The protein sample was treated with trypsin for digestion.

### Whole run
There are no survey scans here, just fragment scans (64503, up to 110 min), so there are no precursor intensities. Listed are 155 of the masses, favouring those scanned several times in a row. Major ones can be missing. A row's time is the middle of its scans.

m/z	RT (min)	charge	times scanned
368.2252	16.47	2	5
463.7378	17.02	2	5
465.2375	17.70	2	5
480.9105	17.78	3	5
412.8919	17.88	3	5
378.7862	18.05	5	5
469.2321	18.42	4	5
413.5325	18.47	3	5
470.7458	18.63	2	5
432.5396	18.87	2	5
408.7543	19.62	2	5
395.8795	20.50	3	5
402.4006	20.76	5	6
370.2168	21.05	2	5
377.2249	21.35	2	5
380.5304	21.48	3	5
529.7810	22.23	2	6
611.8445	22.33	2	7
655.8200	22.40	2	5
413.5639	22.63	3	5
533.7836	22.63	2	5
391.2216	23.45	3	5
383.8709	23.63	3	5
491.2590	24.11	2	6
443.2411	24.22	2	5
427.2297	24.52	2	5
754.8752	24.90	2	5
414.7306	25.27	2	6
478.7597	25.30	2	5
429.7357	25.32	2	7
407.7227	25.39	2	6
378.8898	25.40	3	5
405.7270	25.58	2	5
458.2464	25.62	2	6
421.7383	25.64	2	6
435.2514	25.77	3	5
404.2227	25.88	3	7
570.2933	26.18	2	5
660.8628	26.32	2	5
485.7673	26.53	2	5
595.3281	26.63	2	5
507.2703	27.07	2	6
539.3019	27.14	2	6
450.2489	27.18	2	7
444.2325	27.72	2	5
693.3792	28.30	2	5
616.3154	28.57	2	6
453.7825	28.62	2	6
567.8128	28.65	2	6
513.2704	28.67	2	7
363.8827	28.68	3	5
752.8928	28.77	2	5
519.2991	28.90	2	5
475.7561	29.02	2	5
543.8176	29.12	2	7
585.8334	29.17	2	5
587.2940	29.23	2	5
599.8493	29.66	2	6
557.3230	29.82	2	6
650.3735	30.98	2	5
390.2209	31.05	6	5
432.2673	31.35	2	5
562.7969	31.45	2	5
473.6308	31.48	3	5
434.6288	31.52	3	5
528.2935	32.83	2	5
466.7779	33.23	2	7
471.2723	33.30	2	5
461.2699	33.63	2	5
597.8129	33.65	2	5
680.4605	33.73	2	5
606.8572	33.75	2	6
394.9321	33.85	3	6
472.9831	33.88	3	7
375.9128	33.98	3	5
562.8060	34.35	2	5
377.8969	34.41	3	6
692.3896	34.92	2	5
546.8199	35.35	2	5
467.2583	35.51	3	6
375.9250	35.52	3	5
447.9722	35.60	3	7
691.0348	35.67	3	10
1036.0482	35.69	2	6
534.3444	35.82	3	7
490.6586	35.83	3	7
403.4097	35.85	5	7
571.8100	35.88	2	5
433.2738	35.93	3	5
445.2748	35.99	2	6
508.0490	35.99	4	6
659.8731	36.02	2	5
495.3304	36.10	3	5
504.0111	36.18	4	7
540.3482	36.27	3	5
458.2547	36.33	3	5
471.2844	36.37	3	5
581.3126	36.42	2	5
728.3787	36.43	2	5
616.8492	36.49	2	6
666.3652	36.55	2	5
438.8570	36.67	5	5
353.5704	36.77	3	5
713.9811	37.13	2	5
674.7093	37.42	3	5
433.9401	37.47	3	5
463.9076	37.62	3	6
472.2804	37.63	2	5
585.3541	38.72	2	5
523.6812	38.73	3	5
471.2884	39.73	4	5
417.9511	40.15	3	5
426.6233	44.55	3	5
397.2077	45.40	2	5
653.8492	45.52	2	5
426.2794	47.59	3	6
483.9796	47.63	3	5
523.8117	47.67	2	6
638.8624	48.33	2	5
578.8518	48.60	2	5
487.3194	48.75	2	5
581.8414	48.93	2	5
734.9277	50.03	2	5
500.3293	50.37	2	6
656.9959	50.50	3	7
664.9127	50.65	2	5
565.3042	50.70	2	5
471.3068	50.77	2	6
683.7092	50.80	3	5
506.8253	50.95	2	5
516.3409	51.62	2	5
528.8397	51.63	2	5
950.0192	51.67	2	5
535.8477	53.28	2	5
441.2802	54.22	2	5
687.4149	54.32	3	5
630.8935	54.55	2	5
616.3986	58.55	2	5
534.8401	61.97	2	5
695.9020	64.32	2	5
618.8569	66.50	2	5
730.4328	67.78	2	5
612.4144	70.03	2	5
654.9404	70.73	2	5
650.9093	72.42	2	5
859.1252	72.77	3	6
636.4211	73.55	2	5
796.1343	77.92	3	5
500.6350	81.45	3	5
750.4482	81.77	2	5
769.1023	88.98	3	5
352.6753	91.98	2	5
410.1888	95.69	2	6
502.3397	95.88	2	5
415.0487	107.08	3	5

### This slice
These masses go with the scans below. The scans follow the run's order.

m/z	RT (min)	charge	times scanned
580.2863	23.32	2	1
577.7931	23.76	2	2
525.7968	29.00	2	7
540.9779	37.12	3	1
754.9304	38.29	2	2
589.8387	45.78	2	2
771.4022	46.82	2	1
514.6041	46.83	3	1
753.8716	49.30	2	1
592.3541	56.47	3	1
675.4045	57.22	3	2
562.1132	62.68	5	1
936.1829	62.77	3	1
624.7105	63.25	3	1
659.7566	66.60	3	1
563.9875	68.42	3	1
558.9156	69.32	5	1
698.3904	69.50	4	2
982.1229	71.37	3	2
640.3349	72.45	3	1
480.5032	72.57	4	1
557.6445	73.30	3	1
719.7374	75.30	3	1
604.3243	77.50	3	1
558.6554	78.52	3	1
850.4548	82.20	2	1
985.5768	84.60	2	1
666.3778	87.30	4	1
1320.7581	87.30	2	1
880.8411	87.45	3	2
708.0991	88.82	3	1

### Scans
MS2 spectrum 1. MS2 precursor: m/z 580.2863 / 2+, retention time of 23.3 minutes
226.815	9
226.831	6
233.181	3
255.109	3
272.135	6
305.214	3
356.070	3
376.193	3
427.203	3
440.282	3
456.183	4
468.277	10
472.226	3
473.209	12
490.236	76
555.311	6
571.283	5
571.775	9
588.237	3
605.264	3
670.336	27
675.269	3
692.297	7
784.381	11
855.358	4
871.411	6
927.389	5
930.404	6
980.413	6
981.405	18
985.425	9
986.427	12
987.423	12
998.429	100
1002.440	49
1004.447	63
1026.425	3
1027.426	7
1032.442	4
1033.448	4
Sequence: [TMTpro]-YSDNSNR 0.99
Peaks accounted for: y2-NH3 272.14; intact tag 305.21; y3 376.19; a1 440.28; b1 468.28; y4-H2O 472.23; y4-NH3 473.21; y4 490.24; b2 555.31; precursor-H2O 2+ 571.28; precursor-NH3 2+ 571.78; y5-NH3 588.24; y5 605.26; b3 670.34; y6-NH3 675.27; y6 692.30; b4 784.38; b5 871.41

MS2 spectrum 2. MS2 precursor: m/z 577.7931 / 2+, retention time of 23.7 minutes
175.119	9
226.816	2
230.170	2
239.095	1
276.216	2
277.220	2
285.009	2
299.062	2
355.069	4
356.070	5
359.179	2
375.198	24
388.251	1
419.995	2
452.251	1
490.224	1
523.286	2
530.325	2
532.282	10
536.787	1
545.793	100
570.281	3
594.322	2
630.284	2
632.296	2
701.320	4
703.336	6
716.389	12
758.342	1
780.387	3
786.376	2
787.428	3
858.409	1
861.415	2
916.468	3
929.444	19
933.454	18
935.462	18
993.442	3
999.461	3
Sequence: [TMTpro]-M[Oxidation]AAADAER 0.99
Peaks accounted for: y1 175.12; y3 375.20; b1 452.25; y4 490.22; b2 523.29; b3-CH4SO 530.33; precursor-CH4SO 2+ 545.79; b3 594.32; y6 632.30; y7 703.34; b5-CH4SO 716.39; b5 780.39; b6-CH4SO 787.43; b7-CH4SO 916.47

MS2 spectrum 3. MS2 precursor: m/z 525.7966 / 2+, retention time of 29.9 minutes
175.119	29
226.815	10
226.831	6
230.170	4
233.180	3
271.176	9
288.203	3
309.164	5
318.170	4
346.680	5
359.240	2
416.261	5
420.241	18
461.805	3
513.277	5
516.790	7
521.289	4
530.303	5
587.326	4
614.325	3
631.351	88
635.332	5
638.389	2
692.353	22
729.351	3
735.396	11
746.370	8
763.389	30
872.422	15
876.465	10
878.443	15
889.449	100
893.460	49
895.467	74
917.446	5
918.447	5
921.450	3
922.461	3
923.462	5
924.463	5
Sequence: [TMTpro]-DTNGALR 0.98
Peaks accounted for: y1 175.12; y2-NH3 271.18; y2 288.20; y3 359.24; y4 416.26; b1 420.24; y5-NH3 513.28; precursor-H2O 2+ 516.79; b2 521.29; y5 530.30; y6-NH3 614.33; y6 631.35; b3 635.33; b4 692.35; a5 735.40; b5-NH3 746.37; b5 763.39

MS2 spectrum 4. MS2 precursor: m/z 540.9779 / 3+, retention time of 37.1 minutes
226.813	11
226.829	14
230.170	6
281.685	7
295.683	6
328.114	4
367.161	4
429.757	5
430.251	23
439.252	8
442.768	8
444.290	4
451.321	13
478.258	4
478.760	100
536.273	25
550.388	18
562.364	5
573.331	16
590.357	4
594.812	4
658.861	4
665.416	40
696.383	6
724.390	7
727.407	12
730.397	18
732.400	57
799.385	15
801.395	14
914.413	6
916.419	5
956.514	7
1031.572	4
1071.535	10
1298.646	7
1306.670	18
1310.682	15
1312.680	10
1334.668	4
Sequence: [TMTpro]-REPGPN[Deamidated]DVK[TMTpro] 0.99
Peaks accounted for: b2 2+ 295.68; internal PN[Deamidated]D 328.11; internal PGPN[Deamidated] 367.16; y5 2+ 439.25; y1 451.32; b6 2+ 478.76; b7 2+ 536.27; y2 550.39; a2 562.36; b2-NH3 573.33; b2 590.36; y3 665.42; b4-NH3 727.41; b6 956.51; y7 1031.57; b7 1071.54

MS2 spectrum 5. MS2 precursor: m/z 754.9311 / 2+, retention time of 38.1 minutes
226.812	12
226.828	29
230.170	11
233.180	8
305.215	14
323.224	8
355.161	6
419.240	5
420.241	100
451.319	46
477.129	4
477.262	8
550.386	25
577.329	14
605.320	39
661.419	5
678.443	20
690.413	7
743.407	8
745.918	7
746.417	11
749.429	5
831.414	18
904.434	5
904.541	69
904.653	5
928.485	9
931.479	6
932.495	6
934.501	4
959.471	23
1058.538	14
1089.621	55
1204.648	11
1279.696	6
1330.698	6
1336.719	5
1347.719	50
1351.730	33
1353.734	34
Sequence: [TMTpro]-N[Deamidated]GQPEQVK[TMTpro] 0.99
Peaks accounted for: intact tag 305.22; internal QPE 355.16; b1 420.24; y1 451.32; b2 477.26; y2 550.39; a3 577.33; b3 605.32; y3-NH3 661.42; y3 678.44; precursor-H2O 2+ 745.92; precursor-NH3 2+ 746.42; b5 831.41; y5 904.54; a6 931.48; b6 959.47; b7 1058.54; y7 1089.62

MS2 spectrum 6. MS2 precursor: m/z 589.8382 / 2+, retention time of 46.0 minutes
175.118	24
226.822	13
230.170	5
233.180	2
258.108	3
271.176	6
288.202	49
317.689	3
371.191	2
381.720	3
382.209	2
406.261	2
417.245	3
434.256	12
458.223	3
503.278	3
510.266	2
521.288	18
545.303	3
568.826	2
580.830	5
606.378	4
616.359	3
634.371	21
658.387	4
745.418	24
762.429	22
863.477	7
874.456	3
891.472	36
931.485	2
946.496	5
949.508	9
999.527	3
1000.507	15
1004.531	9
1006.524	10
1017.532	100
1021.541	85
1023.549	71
Sequence: [TMTpro]-ESIQELR 0.99
Peaks accounted for: y1 175.12; internal QE 258.11; y2-NH3 271.18; y2 288.20; internal IQE 371.19; a1 406.26; y3 417.25; b1 434.26; internal SIQE 458.22; b2-H2O 503.28; b2 521.29; y4 545.30; precursor-H2O 2+ 580.83; a3 606.38; b3-H2O 616.36; b3 634.37; y5 658.39; y6 745.42; b4 762.43; a5 863.48; b5 891.47

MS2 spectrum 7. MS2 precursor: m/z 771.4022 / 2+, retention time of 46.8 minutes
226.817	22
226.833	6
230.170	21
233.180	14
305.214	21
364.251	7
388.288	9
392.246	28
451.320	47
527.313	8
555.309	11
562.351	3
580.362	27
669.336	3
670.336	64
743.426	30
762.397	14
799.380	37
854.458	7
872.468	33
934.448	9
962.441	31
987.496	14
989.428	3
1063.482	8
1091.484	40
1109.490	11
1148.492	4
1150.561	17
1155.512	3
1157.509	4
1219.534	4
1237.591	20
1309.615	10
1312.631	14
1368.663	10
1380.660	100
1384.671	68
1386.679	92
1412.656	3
Sequence: [TMTpro]-SYDEYEK[TMTpro] 0.99
Peaks accounted for: intact tag 305.21; a1 364.25; b1 392.25; y1 451.32; a2 527.31; b2 555.31; y2-H2O 562.35; y2 580.36; b3 670.34; y3 743.43; precursor-H2O 2+ 762.40; b4 799.38; y4-H2O 854.46; y4 872.47; a5 934.45; b5 962.44; y5 987.50; b6 1091.48; y6 1150.56

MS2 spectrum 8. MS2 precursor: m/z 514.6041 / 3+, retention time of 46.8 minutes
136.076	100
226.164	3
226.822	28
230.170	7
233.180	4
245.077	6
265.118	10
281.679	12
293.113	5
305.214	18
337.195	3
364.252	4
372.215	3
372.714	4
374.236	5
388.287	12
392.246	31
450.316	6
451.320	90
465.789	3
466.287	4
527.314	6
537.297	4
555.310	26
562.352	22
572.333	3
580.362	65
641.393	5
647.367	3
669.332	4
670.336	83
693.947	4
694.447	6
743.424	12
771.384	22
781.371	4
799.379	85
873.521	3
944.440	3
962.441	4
Same neutral mass as scan 7, in a different charge state and at about the same time. Shared peaks include scan 7's b1, b2, b3, b4, b5, y1, y2 and y3.
Sequence: [TMTpro]-SYDEYEK[TMTpro] 0.99
Peaks accounted for: imm(Y) 136.08; y1 2+ 226.16; internal DE 245.08; internal EY-CO 265.12; y2-H2O 2+ 281.68; internal EY 293.11; intact tag 305.21; a1 364.25; y3 2+ 372.22; b1 392.25; y1 451.32; a2 527.31; b2-H2O 537.30; b2 555.31; y2-H2O 562.35; y2 580.36; b3 670.34; y3 743.42; a4 771.38; b4-H2O 781.37; b4 799.38; b5-H2O 944.44; b5 962.44

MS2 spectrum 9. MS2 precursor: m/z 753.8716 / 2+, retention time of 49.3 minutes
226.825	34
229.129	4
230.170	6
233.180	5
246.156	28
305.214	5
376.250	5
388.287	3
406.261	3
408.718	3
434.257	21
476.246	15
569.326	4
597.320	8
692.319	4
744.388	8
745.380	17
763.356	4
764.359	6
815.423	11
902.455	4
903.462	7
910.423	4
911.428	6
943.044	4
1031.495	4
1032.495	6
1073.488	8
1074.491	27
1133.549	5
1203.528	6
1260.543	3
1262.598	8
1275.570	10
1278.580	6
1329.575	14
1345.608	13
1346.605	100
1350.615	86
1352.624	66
Sequence: [TMTpro]-EYFASETEAR 0.99
Peaks accounted for: y2-NH3 229.13; y2 246.16; intact tag 305.21; a1 406.26; b1 434.26; y4 476.25; a2 569.33; b2 597.32; y6 692.32; b3 744.39; y7 763.36; b4 815.42; b5 902.46; y8 910.42; b6 1031.50; y9 1073.49

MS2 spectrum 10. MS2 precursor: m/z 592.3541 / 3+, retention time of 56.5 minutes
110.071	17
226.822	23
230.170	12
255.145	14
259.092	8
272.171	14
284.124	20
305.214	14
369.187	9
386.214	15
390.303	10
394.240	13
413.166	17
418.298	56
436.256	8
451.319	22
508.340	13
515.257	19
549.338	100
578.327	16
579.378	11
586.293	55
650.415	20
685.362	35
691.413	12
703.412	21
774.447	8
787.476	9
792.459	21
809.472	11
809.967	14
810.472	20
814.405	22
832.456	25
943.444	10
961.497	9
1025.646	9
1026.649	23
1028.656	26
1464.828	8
Sequence: [TMTpro]-MAALTPVHAQK[TMTpro] 0.99
Peaks accounted for: imm(H) 110.07; intact tag 305.21; y4 2+ 394.24; b1 436.26; y1 451.32; b3 578.33; y2 579.38; y3 650.42; b4 691.41; b5-H2O 774.45; y4 787.48; b5 792.46
Further peaks fit a co-eluting peptide: [TMTpro]-LMPGEEEVAENPR, 3+, precursor 592.30. Ions: y2 272.17; y3 386.21; y4 515.26; b2 549.34; y5 586.29; y6 685.36; b4 703.41; y7 814.41; b5 832.46; y8 943.44; b6 961.50

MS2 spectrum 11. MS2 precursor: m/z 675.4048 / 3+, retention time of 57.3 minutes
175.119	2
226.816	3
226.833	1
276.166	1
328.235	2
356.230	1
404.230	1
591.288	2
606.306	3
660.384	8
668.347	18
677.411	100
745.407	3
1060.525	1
Sequence: none found

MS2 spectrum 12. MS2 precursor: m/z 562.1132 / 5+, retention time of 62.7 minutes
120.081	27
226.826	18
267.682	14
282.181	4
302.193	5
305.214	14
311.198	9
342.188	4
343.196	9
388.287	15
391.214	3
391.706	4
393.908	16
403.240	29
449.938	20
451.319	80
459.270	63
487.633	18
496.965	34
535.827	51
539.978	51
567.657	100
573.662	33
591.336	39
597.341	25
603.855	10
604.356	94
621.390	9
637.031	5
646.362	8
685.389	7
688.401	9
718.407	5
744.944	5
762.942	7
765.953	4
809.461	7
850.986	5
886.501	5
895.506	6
Sequence: [TMTpro]-AFK[TMTpro]DHPAIETAFANSM[Oxidation]K[TMTpro] 0.99
Peaks accounted for: imm(F) 120.08; internal PAI 282.18; intact tag 305.21; y3-CH4SO 2+ 311.20; y3 2+ 343.20; y4-H2O 2+ 391.21; y4-NH3 2+ 391.71; b5 3+ 403.24; y1 451.32; b7 3+ 459.27; b8 3+ 496.97; b4 2+ 535.83; b9 3+ 539.98; b10 3+ 573.66; b11 3+ 597.34; b5 2+ 604.36; y3-CH4SO 621.39; b12 3+ 646.36; y3 685.39; b7 2+ 688.40; b8 2+ 744.94; b9 2+ 809.46; b10-H2O 2+ 850.99; b11-H2O 2+ 886.50; b11 2+ 895.51

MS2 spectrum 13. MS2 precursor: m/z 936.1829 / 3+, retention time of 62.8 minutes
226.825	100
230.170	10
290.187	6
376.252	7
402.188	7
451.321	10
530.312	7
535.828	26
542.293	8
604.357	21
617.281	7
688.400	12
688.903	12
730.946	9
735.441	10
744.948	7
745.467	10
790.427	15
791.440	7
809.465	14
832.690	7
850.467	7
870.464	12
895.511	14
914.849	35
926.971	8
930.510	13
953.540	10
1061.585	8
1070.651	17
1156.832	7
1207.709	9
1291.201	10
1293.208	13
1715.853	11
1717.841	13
Same neutral mass as scan 12, in a different charge state and at about the same time. The peaks in common include scan 12's b4 2+, b5 2+, b7 2+, b8 2+, b9 2+, b11 2+ and y1.
Sequence: [TMTpro]-AFK[TMTpro]DHPAIETAFANSM[Oxidation]K[TMTpro] 0.99
Peaks accounted for: b1 376.25; y1 451.32; b4 2+ 535.83; b5 2+ 604.36; b7 2+ 688.40; b7 2+ M+1 688.90; b8 2+ 744.95; b9 2+ 809.47; y5 870.46; b11 2+ 895.51; precursor-CH4SO 3+ 914.85; precursor-NH3 3+ 930.51; y6-CH4SO 953.54; b14 2+ 1061.59; b4 1070.65; b5 1207.71

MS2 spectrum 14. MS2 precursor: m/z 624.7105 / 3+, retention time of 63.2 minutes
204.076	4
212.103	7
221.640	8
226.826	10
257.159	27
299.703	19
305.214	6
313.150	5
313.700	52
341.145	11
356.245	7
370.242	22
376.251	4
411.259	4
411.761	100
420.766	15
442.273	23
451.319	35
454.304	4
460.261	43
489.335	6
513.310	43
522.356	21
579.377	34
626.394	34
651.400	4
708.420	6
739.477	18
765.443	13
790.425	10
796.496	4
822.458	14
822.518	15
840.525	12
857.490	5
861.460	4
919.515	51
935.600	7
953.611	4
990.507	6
Sequence: [TMTpro]-HALLTLPGGEGAK[TMTpro] 0.99
Peaks accounted for: internal PGG 212.10; b1 2+ 221.64; b2 2+ 257.16; intact tag 305.21; b3 2+ 313.70; internal PGGE 341.15; b4 2+ 370.24; b5-H2O 2+ 411.76; b5 2+ 420.77; b1 442.27; y1 451.32; y7 2+ 460.26; b2 513.31; y2 522.36; y3 579.38; b3 626.39; y4 708.42; b4 739.48; y5 765.44; y6 822.46; b5-H2O 822.52; b5 840.53; y7 919.52; b6-H2O 935.60; b6 953.61

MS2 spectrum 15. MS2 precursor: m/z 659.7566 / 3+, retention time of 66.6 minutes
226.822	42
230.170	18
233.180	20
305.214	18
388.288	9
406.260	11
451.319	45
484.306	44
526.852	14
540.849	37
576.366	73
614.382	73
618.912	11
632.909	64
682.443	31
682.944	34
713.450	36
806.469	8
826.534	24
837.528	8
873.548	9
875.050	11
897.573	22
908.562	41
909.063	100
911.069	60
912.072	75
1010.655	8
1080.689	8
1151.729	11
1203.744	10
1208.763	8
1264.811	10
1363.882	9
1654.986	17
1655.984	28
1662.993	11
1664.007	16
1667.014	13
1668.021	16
Sequence: [TMTpro]-TK[TMTpro]EIALVYK[TMTpro] 0.99
Peaks accounted for: intact tag 305.21; b1 406.26; y1 451.32; b3 2+ 484.31; b4 2+ 540.85; b5 2+ 576.37; y2 614.38; b6 2+ 632.91; b7 2+ 682.44; b7 2+ M+1 682.94; y3 713.45; y4 826.53; y5 897.57; y6 1010.66; b4 1080.69; b5 1151.73; b6 1264.81; b7 1363.88

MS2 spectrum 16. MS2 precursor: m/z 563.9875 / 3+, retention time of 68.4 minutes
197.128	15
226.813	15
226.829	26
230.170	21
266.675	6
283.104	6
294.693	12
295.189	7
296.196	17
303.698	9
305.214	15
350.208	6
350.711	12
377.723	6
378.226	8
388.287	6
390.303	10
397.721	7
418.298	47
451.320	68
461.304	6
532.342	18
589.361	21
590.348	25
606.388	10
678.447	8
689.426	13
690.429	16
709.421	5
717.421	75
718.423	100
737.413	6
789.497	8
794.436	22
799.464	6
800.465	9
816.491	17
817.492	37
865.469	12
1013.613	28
Sequence: [TMTpro]-IDGFGAM[Oxidation]NLK[TMTpro] 0.99
Peaks accounted for: intact tag 305.21; a1 390.30; b1 418.30; y1 451.32; b3 590.35; y3 678.45; a4 709.42; b4 737.41; b5 794.44; b6 865.47

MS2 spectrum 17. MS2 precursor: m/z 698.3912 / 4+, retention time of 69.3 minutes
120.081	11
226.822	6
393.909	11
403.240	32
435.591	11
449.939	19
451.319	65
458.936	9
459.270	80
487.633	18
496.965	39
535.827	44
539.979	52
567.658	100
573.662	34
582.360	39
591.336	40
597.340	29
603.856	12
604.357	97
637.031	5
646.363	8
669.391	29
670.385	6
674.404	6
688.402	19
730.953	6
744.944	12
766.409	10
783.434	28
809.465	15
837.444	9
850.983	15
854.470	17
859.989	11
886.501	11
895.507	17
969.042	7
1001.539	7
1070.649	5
Compared with scan 13, the neutral mass is about 15.99 Da lighter. Shared peaks include scan 13's b4, b4 2+, b5 2+, b7 2+, b8 2+, b9 2+, b11 2+ and y1. Moved by the same mass: that scan's y5 to 854.47.
Sequence: [TMTpro]-AFK[TMTpro]DHPAIETAFANSMK[TMTpro] 0.99
Peaks accounted for: imm(F) 120.08; b5 3+ 403.24; b6 3+ 435.59; y1 451.32; b7 3+ 459.27; b8 3+ 496.97; b4 2+ 535.83; b9 3+ 539.98; b10 3+ 573.66; y2 582.36; b11 3+ 597.34; b5 2+ 604.36; b12 3+ 646.36; y3 669.39; b7 2+ 688.40; b8 2+ 744.94; y4-NH3 766.41; y4 783.43; b9 2+ 809.47; y5-NH3 837.44; b10-H2O 2+ 850.98; y5 854.47; b10 2+ 859.99; b11-H2O 2+ 886.50; b11 2+ 895.51; b12 2+ 969.04; y6 1001.54; b4 1070.65

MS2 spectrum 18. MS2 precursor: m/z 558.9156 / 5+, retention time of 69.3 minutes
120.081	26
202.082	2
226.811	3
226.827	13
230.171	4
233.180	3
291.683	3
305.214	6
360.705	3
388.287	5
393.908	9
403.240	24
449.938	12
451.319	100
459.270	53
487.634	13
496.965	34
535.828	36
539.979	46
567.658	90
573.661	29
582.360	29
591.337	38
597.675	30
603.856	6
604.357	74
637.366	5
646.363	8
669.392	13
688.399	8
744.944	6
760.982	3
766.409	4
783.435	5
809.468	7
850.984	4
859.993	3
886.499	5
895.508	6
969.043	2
Same neutral mass as scan 17, at another charge and at about the same time. Recurring here: that scan's b10 3+, b11 2+, b12 2+, b12 3+, y1, y2, y3 and y4.
Sequence: [TMTpro]-AFK[TMTpro]DHPAIETAFANSMK[TMTpro] 0.99
Peaks accounted for: imm(F) 120.08; internal NS 202.08; y2 2+ 291.68; intact tag 305.21; b5 3+ 403.24; y1 451.32; b7 3+ 459.27; b8 3+ 496.97; b4 2+ 535.83; b9 3+ 539.98; b10 3+ 573.66; y2 582.36; b5 2+ 604.36; b12 3+ 646.36; y3 669.39; b7 2+ 688.40; b8 2+ 744.94; y4-NH3 766.41; y4 783.44; b9 2+ 809.47; b10-H2O 2+ 850.98; b10 2+ 859.99; b11-H2O 2+ 886.50; b11 2+ 895.51; b12 2+ 969.04

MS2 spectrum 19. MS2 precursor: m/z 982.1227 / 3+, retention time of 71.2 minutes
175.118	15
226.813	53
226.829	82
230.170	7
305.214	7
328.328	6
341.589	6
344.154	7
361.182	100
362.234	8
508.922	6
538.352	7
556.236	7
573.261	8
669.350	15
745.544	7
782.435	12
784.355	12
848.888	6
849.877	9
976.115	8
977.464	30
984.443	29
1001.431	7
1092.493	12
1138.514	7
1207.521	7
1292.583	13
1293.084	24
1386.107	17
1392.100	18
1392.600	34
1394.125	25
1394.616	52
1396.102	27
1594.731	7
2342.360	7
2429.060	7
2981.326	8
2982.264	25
Sequence: [TMTpro]-GGSYIYSSEEGFRDDIGSFPN[Deamidated]GER 0.90
Peaks accounted for: y1 175.12; intact tag 305.21; y3-NH3 344.15; y3 361.18; b1 362.23; y5-NH3 556.24; y5 573.26; b4 669.35; b5 782.44; y14 2+ 784.36; precursor-H2O 3+ 976.12; y9 977.46; b15 2+ 984.44; y10 1092.49; y20 2+ 1138.51; y11 1207.52; b21 2+ 1292.58; b21 2+ M+1 1293.08

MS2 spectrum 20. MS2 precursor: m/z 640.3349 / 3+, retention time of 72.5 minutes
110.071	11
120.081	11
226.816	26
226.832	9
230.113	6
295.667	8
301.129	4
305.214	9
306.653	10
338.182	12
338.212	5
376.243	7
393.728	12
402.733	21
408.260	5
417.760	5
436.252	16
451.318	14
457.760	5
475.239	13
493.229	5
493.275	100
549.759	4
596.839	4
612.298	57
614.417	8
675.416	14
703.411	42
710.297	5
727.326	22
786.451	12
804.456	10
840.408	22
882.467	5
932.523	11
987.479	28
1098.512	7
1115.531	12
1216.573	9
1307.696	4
Sequence: [TMTpro]-MGPITQFIDHHYR 0.99
Peaks accounted for: imm(H) 110.07; imm(F) 120.08; internal TQ 230.11; internal HY 301.13; intact tag 305.21; y4 2+ 306.65; y2 338.18; a1 408.26; b1 436.25; y3 475.24; b2 493.28; y8-NH3 2+ 549.76; y4 612.30; a4 675.42; b4 703.41; y5-NH3 710.30; y5 727.33; b5-H2O 786.45; b5 804.46; y6 840.41; b6 932.52; y7 987.48; y8-NH3 1098.51; y8 1115.53; y9 1216.57; b9 1307.70

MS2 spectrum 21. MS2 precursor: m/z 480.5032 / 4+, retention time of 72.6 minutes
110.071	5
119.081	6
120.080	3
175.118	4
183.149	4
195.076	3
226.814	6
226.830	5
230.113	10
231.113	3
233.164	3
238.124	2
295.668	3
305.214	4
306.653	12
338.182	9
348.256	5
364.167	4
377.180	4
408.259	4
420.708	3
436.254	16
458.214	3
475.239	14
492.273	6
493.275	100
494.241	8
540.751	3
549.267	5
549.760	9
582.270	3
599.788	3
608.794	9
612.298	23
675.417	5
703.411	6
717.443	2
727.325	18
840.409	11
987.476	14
The same neutral mass as scan 20, in a different charge state and at about the same time. Recurring here: that scan's b4, y2, y3, y4, y4 2+, y5, y6 and y7.
Sequence: [TMTpro]-MGPITQFIDHHYR 0.99
Peaks accounted for: imm(H) 110.07; imm(F) 120.08; y1 175.12; internal TQ 230.11; y3 2+ 238.12; intact tag 305.21; y4 2+ 306.65; y2 338.18; y5 2+ 364.17; internal TQF 377.18; a1 408.26; y6 2+ 420.71; b1 436.25; y3-NH3 458.21; y3 475.24; b2 493.28; y7 2+ 494.24; y8-H2O 2+ 549.27; y8-NH3 2+ 549.76; y9-H2O 2+ 599.79; y9 2+ 608.79; y4 612.30; a4 675.42; b4 703.41; y5 727.33; y6 840.41; y7 987.48

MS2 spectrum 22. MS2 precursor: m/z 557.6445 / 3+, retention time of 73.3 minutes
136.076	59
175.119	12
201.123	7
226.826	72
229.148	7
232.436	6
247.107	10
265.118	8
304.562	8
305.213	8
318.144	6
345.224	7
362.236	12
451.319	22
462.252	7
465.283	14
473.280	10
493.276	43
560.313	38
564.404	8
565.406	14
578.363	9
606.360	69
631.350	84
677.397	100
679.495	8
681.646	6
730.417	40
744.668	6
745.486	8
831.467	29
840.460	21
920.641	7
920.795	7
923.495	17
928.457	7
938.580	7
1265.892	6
Sequence: [TMTpro]-GMLAYTVASQGLR 0.99
Peaks accounted for: imm(Y) 136.08; y1 175.12; internal TV 201.12; internal YT-H2O 247.11; internal YT 265.12; intact tag 305.21; y3 345.22; b1 362.24; a2 465.28; y4 473.28; b2 493.28; y5 560.31; a3 578.36; b3 606.36; y6 631.35; b4 677.40; y7 730.42; y8 831.47; b5 840.46; b6-H2O 923.50

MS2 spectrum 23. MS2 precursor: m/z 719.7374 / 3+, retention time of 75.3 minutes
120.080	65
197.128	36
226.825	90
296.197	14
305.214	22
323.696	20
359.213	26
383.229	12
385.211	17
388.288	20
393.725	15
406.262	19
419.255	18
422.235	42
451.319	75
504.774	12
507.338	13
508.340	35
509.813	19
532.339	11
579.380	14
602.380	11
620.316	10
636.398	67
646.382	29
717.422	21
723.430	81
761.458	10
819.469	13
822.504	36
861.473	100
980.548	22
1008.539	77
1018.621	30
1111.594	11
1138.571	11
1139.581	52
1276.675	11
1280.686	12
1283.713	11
Sequence: [TMTpro]-NLNASGFMPVVSGQK[TMTpro] 0.99
Peaks accounted for: imm(F) 120.08; internal PV 197.13; internal PVV 296.20; intact tag 305.21; internal PVVS 383.23; b1 419.26; y1 451.32; y7 2+ 509.81; b2 532.34; y2 579.38; y3 636.40; b3 646.38; b4 717.42; y4 723.43; y5 822.50; b6 861.47; a7 980.55; b7 1008.54; y7 1018.62; b8 1139.58

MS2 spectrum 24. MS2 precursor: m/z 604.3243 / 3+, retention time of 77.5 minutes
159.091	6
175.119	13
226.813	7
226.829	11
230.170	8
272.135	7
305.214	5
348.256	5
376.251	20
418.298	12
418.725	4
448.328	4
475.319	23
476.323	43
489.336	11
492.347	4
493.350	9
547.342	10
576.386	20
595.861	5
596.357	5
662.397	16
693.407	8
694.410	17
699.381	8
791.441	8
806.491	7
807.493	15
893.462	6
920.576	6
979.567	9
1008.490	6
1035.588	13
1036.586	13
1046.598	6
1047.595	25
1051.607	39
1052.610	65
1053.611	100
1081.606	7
Sequence: [TMTpro]-LAWQN[Deamidated]GHYFTLR 0.85
Peaks accounted for: imm(W) 159.09; y1 175.12; intact tag 305.21; b1 418.30; y6 2+ 418.73; b2 489.34; y5 699.38; y7 893.46; y8 1008.49

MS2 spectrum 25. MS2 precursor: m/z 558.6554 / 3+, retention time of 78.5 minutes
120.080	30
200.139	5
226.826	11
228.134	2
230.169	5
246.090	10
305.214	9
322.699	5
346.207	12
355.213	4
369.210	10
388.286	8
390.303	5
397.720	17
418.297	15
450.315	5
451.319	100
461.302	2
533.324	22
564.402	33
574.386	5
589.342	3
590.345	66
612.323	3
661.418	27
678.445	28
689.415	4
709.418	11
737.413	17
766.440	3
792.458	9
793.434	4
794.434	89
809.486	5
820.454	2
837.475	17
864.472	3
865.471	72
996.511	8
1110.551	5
Relative to scan 16, the neutral mass is about 16.00 Da lighter. The peaks in common include that scan's b1, b3, b4, b5, b6, y1 and y3.
Sequence: [TMTpro]-IDGFGAMNLK[TMTpro] 0.99
Peaks accounted for: imm(F) 120.08; internal NL-CO 200.14; internal NL 228.13; internal MN 246.09; intact tag 305.21; a1 390.30; b1 418.30; y1 451.32; b2 533.32; y2 564.40; b3 590.35; y3-NH3 661.42; y3 678.45; a4 709.42; b4 737.41; a5 766.44; y4-NH3 792.46; b5 794.43; y4 809.49; precursor 2+ 837.48; b6 865.47; b7 996.51; b8 1110.55

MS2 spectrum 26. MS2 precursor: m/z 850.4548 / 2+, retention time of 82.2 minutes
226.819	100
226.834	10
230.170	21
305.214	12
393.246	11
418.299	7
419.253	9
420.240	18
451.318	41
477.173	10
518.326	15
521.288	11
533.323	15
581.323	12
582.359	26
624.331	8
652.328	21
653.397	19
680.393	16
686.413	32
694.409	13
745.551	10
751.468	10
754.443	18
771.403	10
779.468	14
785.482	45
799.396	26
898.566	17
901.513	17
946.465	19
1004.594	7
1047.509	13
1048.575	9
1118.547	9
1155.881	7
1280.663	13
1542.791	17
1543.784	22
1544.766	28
Sequence: [TMTpro]-DTMFFTAMK[TMTpro] 0.99
Peaks accounted for: intact tag 305.21; b1 420.24; y1 451.32; b2 521.29; y2 582.36; a3 624.33; b3 652.33; y3 653.40; y4 754.44; a4 771.40; b4 799.40; y5 901.51; b5 946.47; b6 1047.51; y6 1048.58; b7 1118.55; y8 1280.66

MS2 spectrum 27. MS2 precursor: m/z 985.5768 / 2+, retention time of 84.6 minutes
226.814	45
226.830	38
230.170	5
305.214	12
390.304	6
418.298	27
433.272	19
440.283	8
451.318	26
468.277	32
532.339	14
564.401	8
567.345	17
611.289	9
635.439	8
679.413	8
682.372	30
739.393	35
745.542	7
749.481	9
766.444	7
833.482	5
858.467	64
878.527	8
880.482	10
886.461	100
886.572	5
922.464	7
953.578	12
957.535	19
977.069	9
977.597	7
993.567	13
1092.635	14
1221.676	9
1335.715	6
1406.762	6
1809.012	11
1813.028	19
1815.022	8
Sequence: [TMTpro]-QVFSNLVENAIK[TMTpro] 0.99
Peaks accounted for: intact tag 305.21; b1 433.27; y1 451.32; b2 532.34; y2 564.40; y3 635.44; b3 679.41; y4 749.48; b4 766.44; y5 878.53; b5 880.48; precursor-NH3 2+ 977.07; y6 977.60; b6 993.57; b7 1092.64; b8 1221.68; b9 1335.72; b10 1406.76

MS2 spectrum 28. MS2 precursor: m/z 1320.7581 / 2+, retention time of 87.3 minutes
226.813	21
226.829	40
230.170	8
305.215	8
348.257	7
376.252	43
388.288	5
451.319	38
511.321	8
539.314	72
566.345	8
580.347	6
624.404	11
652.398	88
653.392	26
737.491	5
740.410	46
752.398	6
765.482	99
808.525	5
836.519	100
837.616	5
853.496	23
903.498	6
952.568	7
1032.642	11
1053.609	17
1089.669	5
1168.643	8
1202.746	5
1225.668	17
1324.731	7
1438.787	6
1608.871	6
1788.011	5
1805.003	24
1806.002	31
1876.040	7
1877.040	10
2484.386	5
Sequence: [TMTpro]-AYILAPVGLNVGDTVISSDK[TMTpro] 0.50; [TMTpro]-AYIIAPVGLNVGDTVLSSDK[TMTpro] 0.50
I/L variants: identical fragment masses.
Peaks accounted for, taking the likeliest candidate: intact tag 305.22; a1 348.26; b1 376.25; y1 451.32; a2 511.32; b2 539.31; y2 566.35; internal PVGLNV 580.35; a3 624.40; b3 652.40; a4 737.49; y4 740.41; b4 765.48; a5 808.53; b5 836.52; y5 853.50; y6 952.57; b7 1032.64; y7 1053.61; b8 1089.67; y8 1168.64; b9 1202.75; y9 1225.67; y10 1324.73; y11 1438.79; y13 1608.87; b15 1788.01; y15 1805.00; y15 M+1 1806.00; y16 1876.04; y16 M+1 1877.04

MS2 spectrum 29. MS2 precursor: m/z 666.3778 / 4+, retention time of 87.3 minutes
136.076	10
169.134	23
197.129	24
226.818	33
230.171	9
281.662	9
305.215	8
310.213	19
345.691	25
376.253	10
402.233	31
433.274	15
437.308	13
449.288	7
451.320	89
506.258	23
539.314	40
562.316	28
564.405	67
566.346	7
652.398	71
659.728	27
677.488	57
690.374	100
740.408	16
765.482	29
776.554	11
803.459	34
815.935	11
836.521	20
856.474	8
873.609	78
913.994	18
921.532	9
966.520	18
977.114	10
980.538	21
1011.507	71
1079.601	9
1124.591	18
Sequence: [TMTpro]-AYILAPVGLNVGDTVISSDK[TMTpro], carrying a sodium ion in place of a proton (+21.982 Da) at an undetermined site 0.20; [TMTpro]-AYIIAPVGLNVGDTVLSSDK[TMTpro] with a sodium ion in place of a proton (+21.982 Da); the site is not settled 0.20
I/L variants: identical fragment masses.
Peaks accounted for, taking the likeliest candidate: imm(Y) 136.08; intact tag 305.22; b1 376.25; y1 451.32; b2 539.31; y2 566.35; b3 652.40; y4 740.41; b4 765.48; y13 2+ 815.94; b5 836.52; y15 2+ 913.99

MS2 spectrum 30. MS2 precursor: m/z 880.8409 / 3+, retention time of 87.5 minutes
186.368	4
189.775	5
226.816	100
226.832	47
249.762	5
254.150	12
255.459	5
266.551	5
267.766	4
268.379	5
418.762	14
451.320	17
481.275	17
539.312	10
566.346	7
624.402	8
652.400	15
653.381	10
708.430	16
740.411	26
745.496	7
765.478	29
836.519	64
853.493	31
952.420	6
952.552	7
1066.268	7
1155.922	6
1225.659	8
Sequence: [TMTpro]-AYILAPVGLNVGDTVISSDK[TMTpro] 0.50; [TMTpro]-AYIIAPVGLNVGDTVLSSDK[TMTpro] 0.50
I/L variants: identical fragment masses.
Peaks accounted for, taking the likeliest candidate: internal PVG 254.15; y1 451.32; internal PVGLN 481.28; b2 539.31; y2 566.35; a3 624.40; b3 652.40; y3 653.38; y4 740.41; b4 765.48; b5 836.52; y5 853.49; y9 1225.66

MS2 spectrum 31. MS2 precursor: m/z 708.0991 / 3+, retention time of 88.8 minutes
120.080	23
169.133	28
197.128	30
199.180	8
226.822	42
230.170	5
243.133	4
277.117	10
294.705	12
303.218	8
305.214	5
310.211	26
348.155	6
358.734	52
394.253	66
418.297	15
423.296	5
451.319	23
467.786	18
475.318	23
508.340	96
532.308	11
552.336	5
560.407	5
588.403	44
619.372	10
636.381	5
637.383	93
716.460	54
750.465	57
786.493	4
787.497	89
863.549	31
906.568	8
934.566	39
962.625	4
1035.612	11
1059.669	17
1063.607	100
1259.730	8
Sequence: [TMTpro]-LGIQAFEPVLIEGK[TMTpro] 0.99
Peaks accounted for: imm(F) 120.08; internal PV-CO 169.13; internal PV 197.13; internal IE 243.13; internal FE 277.12; intact tag 305.21; internal PVL 310.21; internal AFE 348.16; b1 418.30; internal PVLI 423.30; y1 451.32; b2 475.32; y2 508.34; internal PVLIE 552.34; a3 560.41; b3 588.40; y3-H2O 619.37; y3 637.38; b4 716.46; y4 750.47; b5 787.50; y5 863.55; a6 906.57; b6 934.57; y6 962.63; a7 1035.61; y7 1059.67; b7 1063.61; b9 1259.73

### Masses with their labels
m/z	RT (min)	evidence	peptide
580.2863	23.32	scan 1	[TMTpro]-YSDNSNR
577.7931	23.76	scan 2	[TMTpro]-M[Oxidation]AAADAER
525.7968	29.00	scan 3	[TMTpro]-DTNGALR
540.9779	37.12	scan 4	[TMTpro]-REPGPN[Deamidated]DVK[TMTpro]
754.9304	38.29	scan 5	[TMTpro]-N[Deamidated]GQPEQVK[TMTpro]
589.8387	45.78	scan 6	[TMTpro]-ESIQELR
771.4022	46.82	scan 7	[TMTpro]-SYDEYEK[TMTpro]
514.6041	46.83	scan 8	[TMTpro]-SYDEYEK[TMTpro]
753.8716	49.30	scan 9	[TMTpro]-EYFASETEAR
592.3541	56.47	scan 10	[TMTpro]-MAALTPVHAQK[TMTpro]
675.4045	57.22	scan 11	no label
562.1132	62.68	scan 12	[TMTpro]-AFK[TMTpro]DHPAIETAFANSM[Oxidation]K[TMTpro]
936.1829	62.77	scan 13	[TMTpro]-AFK[TMTpro]DHPAIETAFANSM[Oxidation]K[TMTpro]
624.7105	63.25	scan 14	[TMTpro]-HALLTLPGGEGAK[TMTpro]
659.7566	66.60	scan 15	[TMTpro]-TK[TMTpro]EIALVYK[TMTpro]
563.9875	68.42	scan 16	[TMTpro]-IDGFGAM[Oxidation]NLK[TMTpro]
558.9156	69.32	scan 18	[TMTpro]-AFK[TMTpro]DHPAIETAFANSMK[TMTpro]
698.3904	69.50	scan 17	[TMTpro]-AFK[TMTpro]DHPAIETAFANSMK[TMTpro]
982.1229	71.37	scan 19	[TMTpro]-GGSYIYSSEEGFRDDIGSFPN[Deamidated]GER
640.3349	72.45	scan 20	[TMTpro]-MGPITQFIDHHYR
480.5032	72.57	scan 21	[TMTpro]-MGPITQFIDHHYR
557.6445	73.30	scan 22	[TMTpro]-GMLAYTVASQGLR
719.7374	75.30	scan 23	[TMTpro]-NLNASGFMPVVSGQK[TMTpro]
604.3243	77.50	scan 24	[TMTpro]-LAWQN[Deamidated]GHYFTLR
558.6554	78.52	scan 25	[TMTpro]-IDGFGAMNLK[TMTpro]
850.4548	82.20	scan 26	[TMTpro]-DTMFFTAMK[TMTpro]
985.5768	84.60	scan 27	[TMTpro]-QVFSNLVENAIK[TMTpro]
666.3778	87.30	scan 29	[TMTpro]-AYILAPVGLNVGDTVISSDK[TMTpro], carrying a sodium ion in place of a proton (+21.982 Da) at an undetermined site (only a guess)
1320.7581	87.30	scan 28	[TMTpro]-AYILAPVGLNVGDTVISSDK[TMTpro] (I or L uncertain)
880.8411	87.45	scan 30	[TMTpro]-AYILAPVGLNVGDTVISSDK[TMTpro] (I or L uncertain)
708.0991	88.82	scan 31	[TMTpro]-LGIQAFEPVLIEGK[TMTpro]